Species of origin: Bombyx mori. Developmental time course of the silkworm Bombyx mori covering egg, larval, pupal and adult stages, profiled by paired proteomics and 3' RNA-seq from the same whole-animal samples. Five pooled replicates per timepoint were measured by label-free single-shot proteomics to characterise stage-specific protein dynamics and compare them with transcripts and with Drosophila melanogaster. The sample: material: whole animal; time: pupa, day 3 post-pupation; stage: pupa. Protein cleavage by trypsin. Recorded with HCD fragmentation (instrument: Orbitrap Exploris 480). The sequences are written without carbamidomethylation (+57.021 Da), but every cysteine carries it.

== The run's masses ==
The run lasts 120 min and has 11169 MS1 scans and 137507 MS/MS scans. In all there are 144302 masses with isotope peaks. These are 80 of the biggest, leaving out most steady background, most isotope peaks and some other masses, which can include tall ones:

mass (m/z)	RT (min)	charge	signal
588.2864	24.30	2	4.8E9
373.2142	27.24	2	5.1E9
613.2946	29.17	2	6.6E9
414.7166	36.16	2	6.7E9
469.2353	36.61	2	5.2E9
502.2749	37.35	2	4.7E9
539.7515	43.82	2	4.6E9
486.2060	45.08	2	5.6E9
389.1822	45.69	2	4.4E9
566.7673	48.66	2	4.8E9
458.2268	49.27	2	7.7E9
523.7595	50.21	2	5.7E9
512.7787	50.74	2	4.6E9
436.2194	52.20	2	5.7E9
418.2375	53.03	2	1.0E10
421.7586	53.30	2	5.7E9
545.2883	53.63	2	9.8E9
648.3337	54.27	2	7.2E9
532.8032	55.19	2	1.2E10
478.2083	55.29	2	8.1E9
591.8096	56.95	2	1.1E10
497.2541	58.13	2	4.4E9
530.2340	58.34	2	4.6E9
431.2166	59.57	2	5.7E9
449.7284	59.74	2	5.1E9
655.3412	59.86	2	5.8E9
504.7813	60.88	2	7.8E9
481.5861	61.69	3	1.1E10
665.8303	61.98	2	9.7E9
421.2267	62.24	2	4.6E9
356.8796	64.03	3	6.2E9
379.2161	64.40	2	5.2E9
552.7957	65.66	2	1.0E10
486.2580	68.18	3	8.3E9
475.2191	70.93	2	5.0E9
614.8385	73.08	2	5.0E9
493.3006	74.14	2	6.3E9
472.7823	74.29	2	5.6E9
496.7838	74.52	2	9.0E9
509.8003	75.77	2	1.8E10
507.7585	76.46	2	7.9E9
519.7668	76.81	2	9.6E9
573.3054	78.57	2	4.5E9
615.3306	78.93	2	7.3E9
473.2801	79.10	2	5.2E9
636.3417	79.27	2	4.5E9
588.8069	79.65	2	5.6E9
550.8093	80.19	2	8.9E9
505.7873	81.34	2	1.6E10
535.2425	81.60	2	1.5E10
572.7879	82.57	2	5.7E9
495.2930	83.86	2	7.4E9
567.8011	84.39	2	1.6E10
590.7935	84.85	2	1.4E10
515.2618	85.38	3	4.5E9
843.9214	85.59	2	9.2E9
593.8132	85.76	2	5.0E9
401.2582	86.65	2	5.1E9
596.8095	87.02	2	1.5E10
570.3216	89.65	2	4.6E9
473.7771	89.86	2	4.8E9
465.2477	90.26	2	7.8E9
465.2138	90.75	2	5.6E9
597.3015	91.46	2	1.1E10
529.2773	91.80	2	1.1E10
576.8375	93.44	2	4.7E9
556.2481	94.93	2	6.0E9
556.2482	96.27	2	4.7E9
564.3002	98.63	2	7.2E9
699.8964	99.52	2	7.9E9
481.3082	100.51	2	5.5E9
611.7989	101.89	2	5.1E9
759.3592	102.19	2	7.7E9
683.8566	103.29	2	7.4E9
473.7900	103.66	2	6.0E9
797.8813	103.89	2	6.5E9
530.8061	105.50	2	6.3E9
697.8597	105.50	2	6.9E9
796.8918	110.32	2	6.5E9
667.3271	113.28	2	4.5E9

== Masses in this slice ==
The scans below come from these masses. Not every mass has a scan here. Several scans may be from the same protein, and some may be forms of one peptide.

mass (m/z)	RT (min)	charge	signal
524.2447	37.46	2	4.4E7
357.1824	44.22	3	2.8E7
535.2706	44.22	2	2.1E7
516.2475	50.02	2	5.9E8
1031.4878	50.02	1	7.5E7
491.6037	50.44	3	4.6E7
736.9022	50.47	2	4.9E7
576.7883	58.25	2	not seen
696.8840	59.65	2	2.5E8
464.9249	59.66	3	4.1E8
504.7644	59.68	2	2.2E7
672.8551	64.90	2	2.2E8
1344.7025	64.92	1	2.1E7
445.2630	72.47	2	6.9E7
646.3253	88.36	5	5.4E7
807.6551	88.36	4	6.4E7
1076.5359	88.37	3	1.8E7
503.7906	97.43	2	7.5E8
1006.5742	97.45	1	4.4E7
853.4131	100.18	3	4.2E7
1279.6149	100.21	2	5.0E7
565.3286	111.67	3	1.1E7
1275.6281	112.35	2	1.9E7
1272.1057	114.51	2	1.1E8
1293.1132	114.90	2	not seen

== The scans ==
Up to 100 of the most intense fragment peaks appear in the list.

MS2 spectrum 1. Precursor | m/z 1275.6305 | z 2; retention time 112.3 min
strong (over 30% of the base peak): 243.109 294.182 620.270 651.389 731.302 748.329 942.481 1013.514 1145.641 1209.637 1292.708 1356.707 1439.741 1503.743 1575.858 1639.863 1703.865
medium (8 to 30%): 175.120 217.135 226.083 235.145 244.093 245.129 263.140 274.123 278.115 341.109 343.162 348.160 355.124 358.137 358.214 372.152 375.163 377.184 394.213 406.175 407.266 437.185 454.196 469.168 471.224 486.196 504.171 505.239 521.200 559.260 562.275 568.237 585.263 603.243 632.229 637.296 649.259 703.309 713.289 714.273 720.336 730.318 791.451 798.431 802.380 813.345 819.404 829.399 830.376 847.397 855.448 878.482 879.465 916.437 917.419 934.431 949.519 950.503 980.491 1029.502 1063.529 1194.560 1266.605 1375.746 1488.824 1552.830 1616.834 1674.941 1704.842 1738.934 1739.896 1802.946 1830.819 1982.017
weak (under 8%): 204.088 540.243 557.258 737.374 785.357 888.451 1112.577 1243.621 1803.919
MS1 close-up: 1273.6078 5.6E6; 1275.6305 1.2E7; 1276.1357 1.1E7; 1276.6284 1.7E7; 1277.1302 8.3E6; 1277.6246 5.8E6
Call: VYNQDQVSIM(ox)FPVASGM(ox)PFIFK
Probability correct: 0.99
From: Vitellogenin (VG, Q27309)
Labelled peaks: a2 (235.145), internal NQ (243.109), internal QD (244.093), b2-H2O (245.129), b2 (263.140), internal YN (278.115), y2 (294.182), internal DQV (343.162), internal SIM(ox) (348.160), internal NQD (358.137), internal PFI (358.214), internal QDQ (372.152), b3 (377.184), internal YNQ (406.175), y3 (407.266), internal QDQV (471.224), internal NQDQ (486.196), b4 (505.239), internal YNQD (521.200), internal PVASGM(ox) (559.260), b5-NH3 (603.243), b5 (620.270), y5 (651.389), a6 (720.336), b6-H2O (730.318), b6-NH3 (731.302), b6 (748.329), y7-CH4SO (791.451), y6 (798.431), a7 (819.404), b7-NH3 (830.376), b7 (847.397), y7 (855.448), y8-CH4SO (878.482), b8 (934.431), y8 (942.481), y9-CH4SO (949.519), y9 (1013.514), b9-H2O (1029.502), y10 (1112.577), y11-CH4SO (1145.641), b10 (1194.560), y11 (1209.637), y12-CH4SO (1292.708), y12 (1356.707), y13-CH4SO (1439.741), y13 (1503.743), y14-CH4SO (1552.830), y14 (1616.834), y15-CH4SO (1639.863), y15 (1703.865), y16-CH4SO (1738.934), y16 (1802.946), y18-CH4SO (1982.017)

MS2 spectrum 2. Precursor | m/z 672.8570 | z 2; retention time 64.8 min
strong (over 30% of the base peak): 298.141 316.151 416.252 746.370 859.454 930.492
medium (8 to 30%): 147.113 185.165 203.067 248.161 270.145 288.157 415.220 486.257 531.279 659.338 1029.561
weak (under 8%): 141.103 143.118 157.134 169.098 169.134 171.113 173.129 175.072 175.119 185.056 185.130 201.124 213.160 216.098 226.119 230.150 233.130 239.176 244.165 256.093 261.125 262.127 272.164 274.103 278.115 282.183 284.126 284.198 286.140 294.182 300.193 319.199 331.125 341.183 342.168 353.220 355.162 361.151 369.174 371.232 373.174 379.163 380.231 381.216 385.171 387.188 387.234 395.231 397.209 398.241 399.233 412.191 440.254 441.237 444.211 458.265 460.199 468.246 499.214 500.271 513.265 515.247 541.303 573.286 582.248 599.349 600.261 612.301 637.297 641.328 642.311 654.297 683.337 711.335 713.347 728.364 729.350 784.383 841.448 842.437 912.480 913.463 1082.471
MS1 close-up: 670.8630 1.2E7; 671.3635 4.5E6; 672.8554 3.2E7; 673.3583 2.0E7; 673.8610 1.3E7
Call: DSLVAISQDPATK
Probability correct: 0.99
From: Vitellogenin (VG, Q27309)
Labelled peaks: internal PA-CO (141.103), internal VA-CO (143.118), y1 (147.113), internal AI-CO (157.134), internal PA (169.098), internal VA (171.113), internal SL-CO (173.129), a2 (175.072), b2-H2O (185.056), internal AI (185.130), internal LV-CO (185.165), internal SL (201.124), b2 (203.067), internal LV (213.160), internal SQ (216.098), y2-H2O (230.150), y2 (248.161), internal PAT (270.145), internal AIS (272.164), internal SLV-H2O (282.183), internal DPA (284.126), internal LVA (284.198), a3 (288.157), b3-H2O (298.141), internal SLV (300.193), b3 (316.151), y3 (319.199), internal SQD (331.125), internal SLVA (371.232), internal DPAT (385.171), b4-H2O (397.209), y4-H2O (398.241), b4 (415.220), y4 (416.252), internal ISQD (444.211), a5 (458.265), b5-H2O (468.246), b5 (486.257), y5-H2O (513.265), y5 (531.279), y6-H2O (641.328), y6-NH3 (642.311), y6 (659.338), y7-H2O (728.364), y7-NH3 (729.350), y7 (746.370), y8-H2O (841.448), y8 (859.454), y9-H2O (912.480), y9-NH3 (913.463), y9 (930.492), y10 (1029.561)

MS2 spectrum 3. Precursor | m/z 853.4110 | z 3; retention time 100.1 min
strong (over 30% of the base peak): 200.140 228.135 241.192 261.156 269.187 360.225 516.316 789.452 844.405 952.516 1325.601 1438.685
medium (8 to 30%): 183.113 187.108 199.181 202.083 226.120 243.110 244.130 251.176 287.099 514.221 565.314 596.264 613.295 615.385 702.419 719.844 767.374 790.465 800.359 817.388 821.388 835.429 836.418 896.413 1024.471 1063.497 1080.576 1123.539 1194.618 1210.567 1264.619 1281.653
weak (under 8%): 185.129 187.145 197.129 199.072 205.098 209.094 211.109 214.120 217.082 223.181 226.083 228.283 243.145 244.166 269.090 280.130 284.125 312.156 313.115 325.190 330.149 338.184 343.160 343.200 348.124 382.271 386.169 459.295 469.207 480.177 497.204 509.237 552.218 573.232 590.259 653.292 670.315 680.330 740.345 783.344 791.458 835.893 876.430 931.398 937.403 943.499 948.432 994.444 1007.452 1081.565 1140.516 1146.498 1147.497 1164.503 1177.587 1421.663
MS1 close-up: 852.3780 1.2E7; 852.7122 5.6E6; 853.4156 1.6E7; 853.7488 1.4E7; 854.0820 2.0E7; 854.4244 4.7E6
Call: NIDGNVGFMDTLSNQYSSVGVVNK
Probability correct: 0.99
From: Vitellogenin (VG, Q27309)
Labelled peaks: internal SV (187.108), internal DT-H2O (199.072), a2 (200.140), internal SN (202.083), internal GF (205.098), b2-NH3 (211.109), internal NV (214.120), internal DT (217.082), b2 (228.135), internal NQ (243.110), y2-H2O (243.145), y2-NH3 (244.130), y2 (261.156), internal DGN (287.099), b3 (343.160), y3-NH3 (343.200), internal MDT (348.124), y3 (360.225), internal DGNV (386.169), y4 (459.295), b5-NH3 (497.204), y5 (516.316), b6-NH3 (596.264), b6 (613.295), y6 (615.385), b7-NH3 (653.292), b7 (670.315), y7 (702.419), y8 (789.452), b8-NH3 (800.359), b8 (817.388), b9-NH3 (931.398), b9 (948.432), y9 (952.516), y10 (1080.576), b11-H2O (1146.498), b11-H2O 13C (1147.497), b11 (1164.503), y11-NH3 (1177.587), y11 (1194.618), y12-NH3 (1264.619), y12 (1281.653)

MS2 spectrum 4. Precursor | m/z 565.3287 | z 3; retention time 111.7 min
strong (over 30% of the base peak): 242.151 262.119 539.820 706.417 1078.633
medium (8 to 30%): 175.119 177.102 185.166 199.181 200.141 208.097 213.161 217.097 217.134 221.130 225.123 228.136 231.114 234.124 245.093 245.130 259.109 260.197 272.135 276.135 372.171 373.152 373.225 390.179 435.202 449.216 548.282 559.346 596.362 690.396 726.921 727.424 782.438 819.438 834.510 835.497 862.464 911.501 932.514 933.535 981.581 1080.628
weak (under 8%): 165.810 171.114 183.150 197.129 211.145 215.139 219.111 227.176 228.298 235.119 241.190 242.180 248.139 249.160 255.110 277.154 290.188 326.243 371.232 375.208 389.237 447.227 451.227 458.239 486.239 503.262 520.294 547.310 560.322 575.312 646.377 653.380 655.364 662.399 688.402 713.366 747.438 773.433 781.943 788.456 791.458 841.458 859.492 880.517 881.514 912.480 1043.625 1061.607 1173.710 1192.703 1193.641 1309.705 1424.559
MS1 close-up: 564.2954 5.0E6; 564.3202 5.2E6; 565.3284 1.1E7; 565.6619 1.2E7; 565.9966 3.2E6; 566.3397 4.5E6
Call: LQFNIPFKFGIEIK
Probability correct: 0.99
From: Vitellogenin (VG, Q27309)
Labelled peaks: b2-NH3 (225.123), b2 (242.151), y2 (260.197), y3-H2O (371.232), internal PFK (373.225), y3 (389.237), internal QFN (390.179), internal FGIE (447.227), b4-NH3 (486.239), b4 (503.262), internal PFKF (520.294), y9++ (539.820), y5 (559.346), y10++ (596.362), y6-H2O (688.402), internal PFKFGI (690.396), y6 (706.417), y12++ (726.921), y12++ 13C (727.424), y13-H2O++ (781.943), y13-NH3++ (782.438), y7 (834.510), y8 (981.581), y9-NH3 (1061.607), y9 (1078.633), y10-H2O (1173.710)
Probably mixed in: VLLIGAGITLHEALAAAEELKK (4+, m/z 565.84): b2 (213.161), b3 (326.243), y5 (646.377), y7 (788.456), y8 (859.492)

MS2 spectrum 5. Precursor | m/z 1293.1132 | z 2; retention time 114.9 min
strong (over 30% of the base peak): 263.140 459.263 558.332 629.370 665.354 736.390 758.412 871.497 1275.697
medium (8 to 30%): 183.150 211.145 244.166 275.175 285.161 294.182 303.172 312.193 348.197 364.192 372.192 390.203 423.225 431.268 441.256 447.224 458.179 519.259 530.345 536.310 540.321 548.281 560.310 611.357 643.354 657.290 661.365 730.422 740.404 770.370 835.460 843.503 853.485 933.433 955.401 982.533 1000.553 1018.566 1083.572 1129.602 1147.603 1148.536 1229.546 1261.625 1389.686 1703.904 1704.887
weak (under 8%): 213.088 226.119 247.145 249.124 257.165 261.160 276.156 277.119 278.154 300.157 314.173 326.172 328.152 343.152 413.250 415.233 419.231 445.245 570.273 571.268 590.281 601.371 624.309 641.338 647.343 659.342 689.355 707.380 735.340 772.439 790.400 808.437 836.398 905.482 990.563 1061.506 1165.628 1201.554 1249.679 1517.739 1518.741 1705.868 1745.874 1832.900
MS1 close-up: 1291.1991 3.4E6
Call: (ac)-LFSFSESDLQQLSQYISEYMK
Probability correct: 0.40
From: Vitellogenin (VG, Q27309), if the peptide is right
Labelled peaks: a2 (275.175), y2 (278.154), b2-H2O (285.161), b2 (303.172), b3-H2O (372.192), b3 (390.203), b4-H2O (519.259), y4 (570.273), b5 (624.309), y5 (657.290), b6-H2O (735.340), y6 (770.370), y7 (933.433), b8 (955.401), y8 (1061.506), y9 (1148.536), y10 (1261.625), y11 (1389.686), y12 (1517.739), y12 13C (1518.741), y14 (1745.874), y15 (1832.900)

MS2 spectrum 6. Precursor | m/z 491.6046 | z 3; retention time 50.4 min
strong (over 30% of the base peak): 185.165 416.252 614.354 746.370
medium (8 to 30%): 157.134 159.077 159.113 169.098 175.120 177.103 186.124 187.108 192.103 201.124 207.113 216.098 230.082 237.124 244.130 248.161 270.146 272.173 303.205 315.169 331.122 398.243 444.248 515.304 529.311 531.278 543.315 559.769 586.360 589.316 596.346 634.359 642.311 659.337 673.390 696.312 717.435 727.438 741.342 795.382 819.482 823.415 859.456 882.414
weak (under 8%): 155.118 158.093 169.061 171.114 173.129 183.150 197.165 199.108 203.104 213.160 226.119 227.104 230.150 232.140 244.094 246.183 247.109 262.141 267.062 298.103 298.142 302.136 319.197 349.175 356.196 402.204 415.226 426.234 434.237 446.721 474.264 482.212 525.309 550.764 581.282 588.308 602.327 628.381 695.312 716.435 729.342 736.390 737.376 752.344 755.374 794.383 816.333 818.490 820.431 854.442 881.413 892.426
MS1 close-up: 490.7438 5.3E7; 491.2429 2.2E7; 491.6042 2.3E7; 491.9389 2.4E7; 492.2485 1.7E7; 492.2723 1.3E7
Compared with scan 2, this peptide measures about 128.09 Da heavier. The peaks in common include scan 2's y2, y3, y4, y5, y6, y7 and y8. Shifted by that mass: that scan's b3 to 444.248 (b4 here), b4 to 543.315 (b5 here), b5 to 614.354 (b6 here).
Call: KDSLVAISQDPATK
Probability correct: 0.99
From: Vitellogenin (VG, Q27309)
Labelled peaks: b2-H2O (226.119), b2-NH3 (227.104), y2-H2O (230.150), b2 (244.130), y2 (248.161), internal PAT (270.146), y3 (319.197), y4-H2O (398.243), y4 (416.252), b4-H2O (426.234), b4 (444.248), b5-H2O (525.309), y5 (531.278), b5 (543.315), a6 (586.360), b6-H2O (596.346), b6 (614.354), y6-NH3 (642.311), y6 (659.337), b7 (727.438), y7-NH3 (729.342), y7 (746.370), y8 (859.456)

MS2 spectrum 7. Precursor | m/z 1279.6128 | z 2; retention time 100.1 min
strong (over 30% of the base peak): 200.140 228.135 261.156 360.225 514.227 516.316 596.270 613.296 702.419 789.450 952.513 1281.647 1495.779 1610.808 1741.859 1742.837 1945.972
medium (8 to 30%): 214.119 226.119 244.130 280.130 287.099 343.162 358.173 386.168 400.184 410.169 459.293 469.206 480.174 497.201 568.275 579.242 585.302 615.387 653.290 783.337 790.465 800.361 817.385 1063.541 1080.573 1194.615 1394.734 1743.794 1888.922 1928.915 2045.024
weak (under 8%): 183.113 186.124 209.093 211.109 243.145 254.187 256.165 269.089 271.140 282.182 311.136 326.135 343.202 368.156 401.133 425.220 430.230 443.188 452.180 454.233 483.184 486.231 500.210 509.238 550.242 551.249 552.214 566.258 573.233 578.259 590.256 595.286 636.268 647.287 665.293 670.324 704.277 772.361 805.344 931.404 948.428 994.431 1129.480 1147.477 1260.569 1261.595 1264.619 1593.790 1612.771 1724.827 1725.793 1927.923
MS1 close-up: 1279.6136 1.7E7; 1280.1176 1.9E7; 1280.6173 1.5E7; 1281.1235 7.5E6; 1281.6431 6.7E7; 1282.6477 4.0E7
Same neutral mass as scan 3, in a different charge state and at about the same time. Recurring here: that scan's y5, y6, y7, y8, y9, y10, y11 and y12.
Call: NIDGNVGFMDTLSNQYSSVGVVNK
Probability correct: 0.99
From: Vitellogenin (VG, Q27309)
Labelled peaks: internal NV-CO (186.124), a2 (200.140), b2-NH3 (211.109), internal NV (214.119), b2 (228.135), y2-H2O (243.145), y2-NH3 (244.130), internal VGV (256.165), y2 (261.156), internal GNV (271.140), internal DGN (287.099), b3-NH3 (326.135), b3 (343.162), y3-NH3 (343.202), y3 (360.225), internal DGNV (386.168), b4 (400.184), y4 (459.293), a5 (486.231), b5-NH3 (497.201), b5 (514.227), y5 (516.316), a6 (585.302), b6-H2O (595.286), b6-NH3 (596.270), b6 (613.296), y6 (615.387), b7-NH3 (653.290), b7 (670.324), y7 (702.419), y8 (789.450), b8-NH3 (800.361), b8 (817.385), b9-NH3 (931.404), b9 (948.428), y9 (952.513), y10-NH3 (1063.541), y10 (1080.573), b11-NH3 (1147.477), y11 (1194.615), b12-NH3 (1260.569), y12-NH3 (1264.619), y12 (1281.647), y13 (1394.734), y14 (1495.779), y15-NH3 (1593.790), y15 (1610.808), y16-NH3 (1724.827), y16 (1741.859), y17 (1888.922), y18-H2O (1927.923), y18-NH3 (1928.915), y19 (2045.024)

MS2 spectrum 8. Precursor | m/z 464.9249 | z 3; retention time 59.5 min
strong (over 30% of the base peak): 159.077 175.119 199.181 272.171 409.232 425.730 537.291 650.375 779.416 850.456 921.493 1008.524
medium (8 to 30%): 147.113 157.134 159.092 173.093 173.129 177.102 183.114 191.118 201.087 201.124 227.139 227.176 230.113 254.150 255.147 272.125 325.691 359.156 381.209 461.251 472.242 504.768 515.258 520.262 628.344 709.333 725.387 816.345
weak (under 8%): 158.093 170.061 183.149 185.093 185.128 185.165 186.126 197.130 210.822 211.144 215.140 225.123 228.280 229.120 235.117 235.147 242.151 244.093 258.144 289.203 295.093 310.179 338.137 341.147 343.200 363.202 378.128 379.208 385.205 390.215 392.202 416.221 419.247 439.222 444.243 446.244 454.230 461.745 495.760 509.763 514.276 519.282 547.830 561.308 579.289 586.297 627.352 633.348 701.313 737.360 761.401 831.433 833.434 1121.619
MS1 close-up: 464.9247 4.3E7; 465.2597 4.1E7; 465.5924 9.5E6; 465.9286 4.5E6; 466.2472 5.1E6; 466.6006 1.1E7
Call: SAILSAAELQHPR
Probability correct: 0.99
From: Vitellogenin (VG, Q27309)
Labelled peaks: internal AI-CO (157.134), y1-NH3 (158.093), b2 (159.077), internal AE-CO (173.093), internal LS-CO (173.129), y1 (175.119), internal LS-H2O (183.114), internal AI (185.128), internal IL-CO (199.181), internal AE (201.087), internal LS (201.124), internal IL (227.176), internal SAA (230.113), internal HP (235.117), internal LQ (242.151), b3-H2O (254.150), y2-NH3 (255.147), internal AAE (272.125), y2 (272.171), y5++ (325.691), internal LSAA (343.200), internal SAAE (359.156), internal LQH (379.208), y6-H2O++ (381.209), y6++ (390.215), y3-NH3 (392.202), y3 (409.232), y7++ (425.730), y8++ (461.251), y9-H2O++ (495.760), y9++ (504.768), y4-H2O (519.282), y4-NH3 (520.262), y4 (537.291), b11++ (561.308), y5-NH3 (633.348), y5 (650.375), b8-H2O (725.387), y6-H2O (761.401), y6 (779.416), y7-NH3 (833.434), y7 (850.456), y8 (921.493), y9 (1008.524), y10 (1121.619)

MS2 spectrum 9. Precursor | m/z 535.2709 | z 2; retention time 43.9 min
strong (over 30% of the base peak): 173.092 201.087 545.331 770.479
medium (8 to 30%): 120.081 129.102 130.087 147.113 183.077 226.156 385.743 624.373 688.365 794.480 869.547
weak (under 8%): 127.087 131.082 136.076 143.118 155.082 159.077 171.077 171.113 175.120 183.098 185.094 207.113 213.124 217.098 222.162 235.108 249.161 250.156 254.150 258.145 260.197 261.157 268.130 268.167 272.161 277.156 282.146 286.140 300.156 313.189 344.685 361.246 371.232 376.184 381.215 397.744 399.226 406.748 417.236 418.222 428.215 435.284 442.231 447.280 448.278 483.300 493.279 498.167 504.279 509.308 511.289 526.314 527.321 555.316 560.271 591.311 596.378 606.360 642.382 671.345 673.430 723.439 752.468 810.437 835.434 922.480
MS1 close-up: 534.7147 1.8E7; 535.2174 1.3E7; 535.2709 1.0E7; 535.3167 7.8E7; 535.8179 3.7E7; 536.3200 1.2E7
Call: FSFPSKDNK
Probability correct: 0.90
From: Vitellogenin (VG, Q27309)
Labelled peaks: immonium F (120.081), y1-H2O (129.102), y1-NH3 (130.087), y1 (147.113), a2 (207.113), b2-H2O (217.098), b2 (235.108), y2 (261.157), y6++ (344.685), y3 (376.184), y7++ (418.222), y4 (504.279), y5 (591.311), y6 (688.365), y7 (835.434)

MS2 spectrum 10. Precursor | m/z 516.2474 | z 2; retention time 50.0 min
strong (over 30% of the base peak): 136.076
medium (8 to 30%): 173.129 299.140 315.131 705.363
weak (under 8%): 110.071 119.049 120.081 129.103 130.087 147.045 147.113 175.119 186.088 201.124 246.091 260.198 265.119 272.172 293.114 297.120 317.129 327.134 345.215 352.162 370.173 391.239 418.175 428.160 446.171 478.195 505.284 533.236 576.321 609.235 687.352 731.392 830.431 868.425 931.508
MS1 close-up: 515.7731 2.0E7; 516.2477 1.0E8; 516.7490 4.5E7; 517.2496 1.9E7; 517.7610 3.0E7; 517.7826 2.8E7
Call: YYEANMIK
Probability correct: 0.99
From: Vitellogenin (VG, Q27309)
Labelled peaks: y1-H2O (129.103), y1-NH3 (130.087), immonium Y (136.076), y1 (147.113), internal AN (186.088), internal NM (246.091), y2 (260.198), internal YE-CO (265.119), internal YE (293.114), internal EAN-H2O (297.120), a2 (299.140), internal EAN (315.131), internal ANM (317.129), b2 (327.134), y3 (391.239), internal EANM (446.171), internal YEAN (478.195), y4 (505.284), y5 (576.321), y6-H2O (687.352), y6 (705.363), y7 (868.425)

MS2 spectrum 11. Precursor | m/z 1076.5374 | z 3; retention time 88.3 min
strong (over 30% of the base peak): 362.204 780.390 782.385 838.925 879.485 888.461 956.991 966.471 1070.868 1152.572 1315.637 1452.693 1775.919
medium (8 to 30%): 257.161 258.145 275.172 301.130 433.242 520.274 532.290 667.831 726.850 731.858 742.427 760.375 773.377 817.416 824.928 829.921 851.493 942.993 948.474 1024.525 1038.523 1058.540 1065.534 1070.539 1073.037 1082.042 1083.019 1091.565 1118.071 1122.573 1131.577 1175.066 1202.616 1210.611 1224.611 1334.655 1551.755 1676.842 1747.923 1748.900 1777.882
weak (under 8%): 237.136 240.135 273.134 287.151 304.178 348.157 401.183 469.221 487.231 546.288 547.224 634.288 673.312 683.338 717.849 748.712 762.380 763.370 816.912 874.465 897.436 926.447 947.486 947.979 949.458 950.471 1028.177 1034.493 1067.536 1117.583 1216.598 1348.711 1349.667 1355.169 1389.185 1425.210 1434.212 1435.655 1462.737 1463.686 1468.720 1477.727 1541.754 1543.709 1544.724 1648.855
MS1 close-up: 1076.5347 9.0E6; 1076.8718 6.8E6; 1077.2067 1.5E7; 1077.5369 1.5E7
Call: FRVEPLHPDQDQTLVHYSVWPYSASQK
Probability correct: 0.99
From: Vitellogenin (VG, Q27309)
Labelled peaks: internal VH (237.136), y2-H2O (257.161), y2-NH3 (258.145), internal HY-CO (273.134), y2 (275.172), b2-NH3 (287.151), internal HY (301.130), b2 (304.178), internal PYS (348.157), y3 (362.204), y4 (433.242), internal VHYS (487.231), y5 (520.274), b4 (532.290), b9++ (546.288), internal PYSASQ (634.288), b11++ (667.831), y6 (683.338), y12-H2O++ (717.849), y12++ (726.850), b12++ (731.858), b6 (742.427), y7-H2O (762.380), y7-NH3 (763.370), b13-H2O++ (773.377), y7 (780.390), b13++ (782.385), b14-H2O++ (829.921), b14++ (838.925), a7 (851.493), b7 (879.485), b15++ (888.461), y16++ (947.486), b16-H2O++ (947.979), b16-H2O++ 13C (948.474), b16++ (956.991), y8 (966.471), b17++ (1038.523), y9 (1065.534), precursor-H2O+++ (1070.539), precursor-NH3+++ (1070.868), b18-H2O++ (1073.037), b18++ (1082.042), b9 (1091.565), b19-H2O++ (1122.573), b19++ (1131.577), y10 (1152.572), y20++ (1175.066), b20++ (1224.611), y11 (1315.637), b11 (1334.655), b23-H2O++ (1389.185), y12 (1452.693), b25-NH3++ (1468.720), y13 (1551.755), a14 (1648.855), b14 (1676.842), a15 (1747.923), b15 (1775.919)

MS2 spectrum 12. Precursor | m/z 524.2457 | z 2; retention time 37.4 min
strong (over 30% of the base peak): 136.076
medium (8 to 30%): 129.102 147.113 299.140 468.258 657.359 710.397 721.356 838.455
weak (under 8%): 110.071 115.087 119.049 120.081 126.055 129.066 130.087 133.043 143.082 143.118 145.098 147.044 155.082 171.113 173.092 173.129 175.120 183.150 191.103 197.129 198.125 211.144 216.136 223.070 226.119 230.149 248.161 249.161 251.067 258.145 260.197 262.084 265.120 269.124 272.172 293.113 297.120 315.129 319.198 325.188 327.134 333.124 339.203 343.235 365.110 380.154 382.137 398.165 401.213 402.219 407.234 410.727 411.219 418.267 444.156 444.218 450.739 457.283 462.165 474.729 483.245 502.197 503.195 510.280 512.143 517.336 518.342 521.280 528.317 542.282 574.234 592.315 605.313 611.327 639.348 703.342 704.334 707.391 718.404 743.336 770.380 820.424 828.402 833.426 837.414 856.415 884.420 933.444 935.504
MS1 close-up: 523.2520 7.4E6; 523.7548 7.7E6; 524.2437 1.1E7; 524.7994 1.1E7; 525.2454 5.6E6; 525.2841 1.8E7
Compared with scan 10, this peptide measures about 16.00 Da heavier. The peaks in common include scan 10's b2, y1 and y2. Shifted by that mass: scan 10's y3 to 407.234, y4 to 521.280, y5 to 592.315, y6 to 721.356, y7 to 884.420.
Call: YYEANM(ox)IK
Probability correct: 0.99
From: Vitellogenin (VG, Q27309)
Labelled peaks: y1-H2O (129.102), y1-NH3 (130.087), immonium Y (136.076), y1 (147.113), y2 (260.197), internal NM(ox) (262.084), internal YE-CO (265.120), internal YE (293.113), internal EAN-H2O (297.120), a2 (299.140), internal EAN (315.129), b2 (327.134), internal ANM(ox) (333.124), y3-CH4SO (343.235), y3 (407.234), internal EANM(ox) (462.165), y4 (521.280), y5-CH4SO (528.317), y5 (592.315), y6-CH4SO (657.359), y6-H2O (703.342), y6-NH3 (704.334), y6 (721.356), y7-CH4SO (820.424), y7 (884.420)
Probably mixed in: LPQVTPHTR (2+, m/z 524.80): y1 (175.120), b2 (211.144), b3 (339.203), y4 (510.280), y5 (611.327), y6 (710.397), y7 (838.455), y8 (935.504)

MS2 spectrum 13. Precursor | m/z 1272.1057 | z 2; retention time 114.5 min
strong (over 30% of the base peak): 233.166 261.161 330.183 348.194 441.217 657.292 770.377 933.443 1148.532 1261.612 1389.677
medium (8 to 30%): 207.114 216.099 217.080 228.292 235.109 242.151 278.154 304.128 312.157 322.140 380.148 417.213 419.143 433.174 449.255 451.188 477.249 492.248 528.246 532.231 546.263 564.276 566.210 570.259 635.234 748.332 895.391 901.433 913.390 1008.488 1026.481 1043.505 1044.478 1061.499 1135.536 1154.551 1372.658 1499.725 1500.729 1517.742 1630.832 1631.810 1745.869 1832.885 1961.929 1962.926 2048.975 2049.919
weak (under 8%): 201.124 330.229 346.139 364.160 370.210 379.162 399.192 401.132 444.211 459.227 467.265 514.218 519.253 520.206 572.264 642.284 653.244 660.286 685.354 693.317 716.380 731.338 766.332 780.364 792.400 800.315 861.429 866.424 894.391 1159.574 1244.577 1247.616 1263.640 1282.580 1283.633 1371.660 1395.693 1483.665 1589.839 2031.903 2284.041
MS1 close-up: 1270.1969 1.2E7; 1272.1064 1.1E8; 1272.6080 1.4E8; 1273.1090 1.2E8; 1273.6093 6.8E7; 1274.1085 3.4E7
Call: LFSFSESDLQQLSQYISEYMK
Probability correct: 0.99
From: Vitellogenin (VG, Q27309)
Labelled peaks: internal LS (201.124), internal FS-CO (207.114), internal SQ (216.099), internal SE (217.080), a2 (233.166), internal FS (235.109), internal LQ (242.151), b2 (261.161), y2 (278.154), internal SFS-H2O (304.128), internal SFS (322.140), b3-H2O (330.183), b3 (348.194), internal LQQ (370.210), internal SQY (379.162), internal SEY (380.148), internal SESD (419.143), y3 (441.217), internal SDLQ (444.211), b4-H2O (477.249), internal LSQY (492.248), b5-H2O (564.276), y4 (570.259), y5 (657.292), b6-H2O (693.317), y6 (770.377), b7-H2O (780.364), b8-H2O (895.391), b8 (913.390), y7 (933.443), b9 (1026.481), y8-H2O (1043.505), y8-NH3 (1044.478), y8 (1061.499), y9 (1148.532), b10 (1154.551), y10-NH3 (1244.577), y10 (1261.612), b11 (1282.580), y11-H2O (1371.660), y11-NH3 (1372.658), y11 (1389.677), b12 (1395.693), y12-H2O (1499.725), y12-NH3 (1500.729), y12 (1517.742), y13 (1630.832), y14 (1745.869), y15 (1832.885), y16 (1961.929), y16 13C (1962.926), y17-NH3 (2031.903), y17 (2048.975)

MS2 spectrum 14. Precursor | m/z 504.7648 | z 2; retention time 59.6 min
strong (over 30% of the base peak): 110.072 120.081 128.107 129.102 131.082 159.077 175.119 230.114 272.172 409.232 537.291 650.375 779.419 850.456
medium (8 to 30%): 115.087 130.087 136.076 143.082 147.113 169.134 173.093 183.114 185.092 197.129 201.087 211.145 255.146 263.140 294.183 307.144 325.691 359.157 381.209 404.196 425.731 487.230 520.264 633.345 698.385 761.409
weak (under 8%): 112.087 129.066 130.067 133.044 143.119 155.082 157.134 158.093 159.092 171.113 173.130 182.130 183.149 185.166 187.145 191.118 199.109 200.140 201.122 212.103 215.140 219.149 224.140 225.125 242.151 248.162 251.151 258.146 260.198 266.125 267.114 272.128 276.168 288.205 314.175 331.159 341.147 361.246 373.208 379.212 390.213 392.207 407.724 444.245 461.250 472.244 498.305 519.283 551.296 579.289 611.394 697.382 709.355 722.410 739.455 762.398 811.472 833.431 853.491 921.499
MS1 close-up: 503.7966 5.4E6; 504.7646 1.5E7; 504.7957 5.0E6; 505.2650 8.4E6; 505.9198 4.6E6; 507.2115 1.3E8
Against scan 8, this peptide measures about 384.24 Da lighter. The two peak together, so the shorter may have broken off the longer in the ion source. The peaks in common include that scan's y5, y5++, y6, y6++, y7, y7++, y8 and y8++.
Call: SAAELQHPR
Probability correct: 0.99
From: Vitellogenin (VG, Q27309)
Labelled peaks: immonium H (110.072), immonium R-NH3 (112.087), internal AA-CO (115.087), a2 (131.082), internal AA (143.082), y1-NH3 (158.093), b2 (159.077), internal AE-CO (173.093), y1 (175.119), internal AE (201.087), b3-H2O (212.103), b3 (230.114), internal LQ (242.151), y2-NH3 (255.146), internal QH (266.125), y2 (272.172), internal AEL (314.175), y5++ (325.691), b4-H2O (341.147), b4 (359.157), internal LQH (379.212), y6-H2O++ (381.209), y6++ (390.213), y3-NH3 (392.207), y3 (409.232), y7++ (425.731), a5 (444.245), y8++ (461.250), b5 (472.244), y4-H2O (519.283), y4-NH3 (520.264), y4 (537.291), y5-NH3 (633.345), y5 (650.375), y6-H2O (761.409), y6-NH3 (762.398), y6 (779.419), y7-NH3 (833.431), y7 (850.456), y8 (921.499)

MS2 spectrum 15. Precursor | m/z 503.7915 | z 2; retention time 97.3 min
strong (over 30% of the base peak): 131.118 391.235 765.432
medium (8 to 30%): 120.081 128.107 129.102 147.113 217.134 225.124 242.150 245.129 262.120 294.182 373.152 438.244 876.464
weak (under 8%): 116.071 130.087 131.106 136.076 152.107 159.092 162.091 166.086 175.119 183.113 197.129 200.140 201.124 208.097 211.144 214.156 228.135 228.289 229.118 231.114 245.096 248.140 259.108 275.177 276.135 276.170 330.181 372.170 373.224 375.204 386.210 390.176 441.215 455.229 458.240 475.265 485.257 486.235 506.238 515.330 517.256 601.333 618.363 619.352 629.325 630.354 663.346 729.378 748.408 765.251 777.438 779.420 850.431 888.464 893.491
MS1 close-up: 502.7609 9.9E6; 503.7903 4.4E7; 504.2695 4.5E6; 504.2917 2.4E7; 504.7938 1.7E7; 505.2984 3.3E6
Against scan 4, this peptide measures about 687.40 Da lighter. Recurring here: scan 4's b2. Moved by the same mass: that scan's y7 to 147.113 (y1 here), y8 to 294.182 (y2 here), y9 to 391.235 (y3 here).
Call: LQFNIPFK
Probability correct: 0.99
From: Vitellogenin (VG, Q27309)
Labelled peaks: immonium F (120.081), y1-H2O (129.102), y1-NH3 (130.087), y1 (147.113), internal NI-CO (200.140), internal IP (211.144), a2 (214.156), internal PF-CO (217.134), b2-NH3 (225.124), internal NI (228.135), b2 (242.150), internal PF (245.129), internal QF-CO (248.140), internal FN (262.120), internal QF (276.135), y2-H2O (276.170), y2 (294.182), y3-H2O (373.224), internal FNI (375.204), internal QFN (390.176), y3 (391.235), b4-H2O (485.257), b4-NH3 (486.235), y5-NH3 (601.333), y5 (618.363), y6-NH3 (748.408), y6 (765.432), y7-NH3 (876.464), y7 (893.491)

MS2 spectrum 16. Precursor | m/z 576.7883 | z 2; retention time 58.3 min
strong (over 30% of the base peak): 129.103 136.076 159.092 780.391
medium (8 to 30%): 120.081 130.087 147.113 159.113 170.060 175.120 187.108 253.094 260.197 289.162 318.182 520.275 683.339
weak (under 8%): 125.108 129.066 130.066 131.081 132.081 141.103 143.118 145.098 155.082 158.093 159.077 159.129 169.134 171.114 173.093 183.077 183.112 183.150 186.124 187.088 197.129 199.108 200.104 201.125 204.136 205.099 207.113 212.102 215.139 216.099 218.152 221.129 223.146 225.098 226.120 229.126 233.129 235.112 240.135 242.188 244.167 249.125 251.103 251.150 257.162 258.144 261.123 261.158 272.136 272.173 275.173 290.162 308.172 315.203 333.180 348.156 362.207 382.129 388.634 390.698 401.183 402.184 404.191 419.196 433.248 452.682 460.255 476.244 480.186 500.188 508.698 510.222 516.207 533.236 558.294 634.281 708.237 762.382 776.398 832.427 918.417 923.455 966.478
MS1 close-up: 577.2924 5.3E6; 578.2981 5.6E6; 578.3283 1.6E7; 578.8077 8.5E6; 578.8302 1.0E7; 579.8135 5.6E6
Against scan 11, the neutral mass is about 2075.03 Da lighter. Recurring here: that scan's y2, y3, y4, y5, y6, y7 and y8.
Call: SVWPYSASQK
Probability correct: 0.99
From: Vitellogenin (VG, Q27309)
Labelled peaks: y1-H2O (129.103), y1-NH3 (130.087), internal SA-CO (131.081), immonium Y (136.076), y1 (147.113), internal SA (159.077), immonium W (159.092), a2 (159.113), b2 (187.108), internal SQ (216.099), internal PY-CO (233.129), internal YS (251.103), y2-H2O (257.162), y2-NH3 (258.144), internal PY (261.123), y2 (275.173), internal PYS (348.156), y3 (362.207), y7++ (390.698), internal PYSA (419.196), y4 (433.248), y5 (520.275), y6 (683.339), y7-H2O (762.382), y7 (780.391), y8 (966.478)

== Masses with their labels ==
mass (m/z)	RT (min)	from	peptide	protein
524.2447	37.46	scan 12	YYEANM(ox)IK	VG
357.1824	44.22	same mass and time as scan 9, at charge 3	FSFPSKDNK	VG
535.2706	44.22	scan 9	FSFPSKDNK	VG
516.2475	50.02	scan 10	YYEANMIK	VG
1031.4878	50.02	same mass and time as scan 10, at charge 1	YYEANMIK	VG
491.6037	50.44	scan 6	KDSLVAISQDPATK	VG
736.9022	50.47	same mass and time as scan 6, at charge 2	KDSLVAISQDPATK	VG
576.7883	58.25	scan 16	SVWPYSASQK	VG
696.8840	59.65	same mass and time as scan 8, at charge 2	SAILSAAELQHPR	VG
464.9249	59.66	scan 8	SAILSAAELQHPR	VG
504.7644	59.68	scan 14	SAAELQHPR	VG
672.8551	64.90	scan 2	DSLVAISQDPATK	VG
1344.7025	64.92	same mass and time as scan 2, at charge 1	DSLVAISQDPATK	VG
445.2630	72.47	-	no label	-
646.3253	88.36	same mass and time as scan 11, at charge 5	FRVEPLHPDQDQTLVHYSVWPYSASQK	VG
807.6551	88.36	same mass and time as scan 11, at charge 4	FRVEPLHPDQDQTLVHYSVWPYSASQK	VG
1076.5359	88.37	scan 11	FRVEPLHPDQDQTLVHYSVWPYSASQK	VG
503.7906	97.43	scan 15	LQFNIPFK	VG
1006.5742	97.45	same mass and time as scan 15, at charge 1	LQFNIPFK	VG
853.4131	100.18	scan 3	NIDGNVGFMDTLSNQYSSVGVVNK	VG
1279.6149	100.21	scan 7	NIDGNVGFMDTLSNQYSSVGVVNK	VG
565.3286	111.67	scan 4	LQFNIPFKFGIEIK	VG
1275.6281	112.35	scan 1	VYNQDQVSIM(ox)FPVASGM(ox)PFIFK	VG
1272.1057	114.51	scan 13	LFSFSESDLQQLSQYISEYMK	VG
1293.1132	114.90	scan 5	(ac)-LFSFSESDLQQLSQYISEYMK (only a guess)	VG, if the peptide is right

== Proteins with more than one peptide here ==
- Scans 1, 2, 3, 4, 6, 7, 8, 9, 10, 11, 12, 13, 14, 15 and 16: 13 peptides of Vitellogenin (VG, Q27309). These scans cover residues 742-754, 892-912, 925-946, 963-979, 988-1025 and 1031-1071 of its 1782 residues. Scan 5 may belong here too.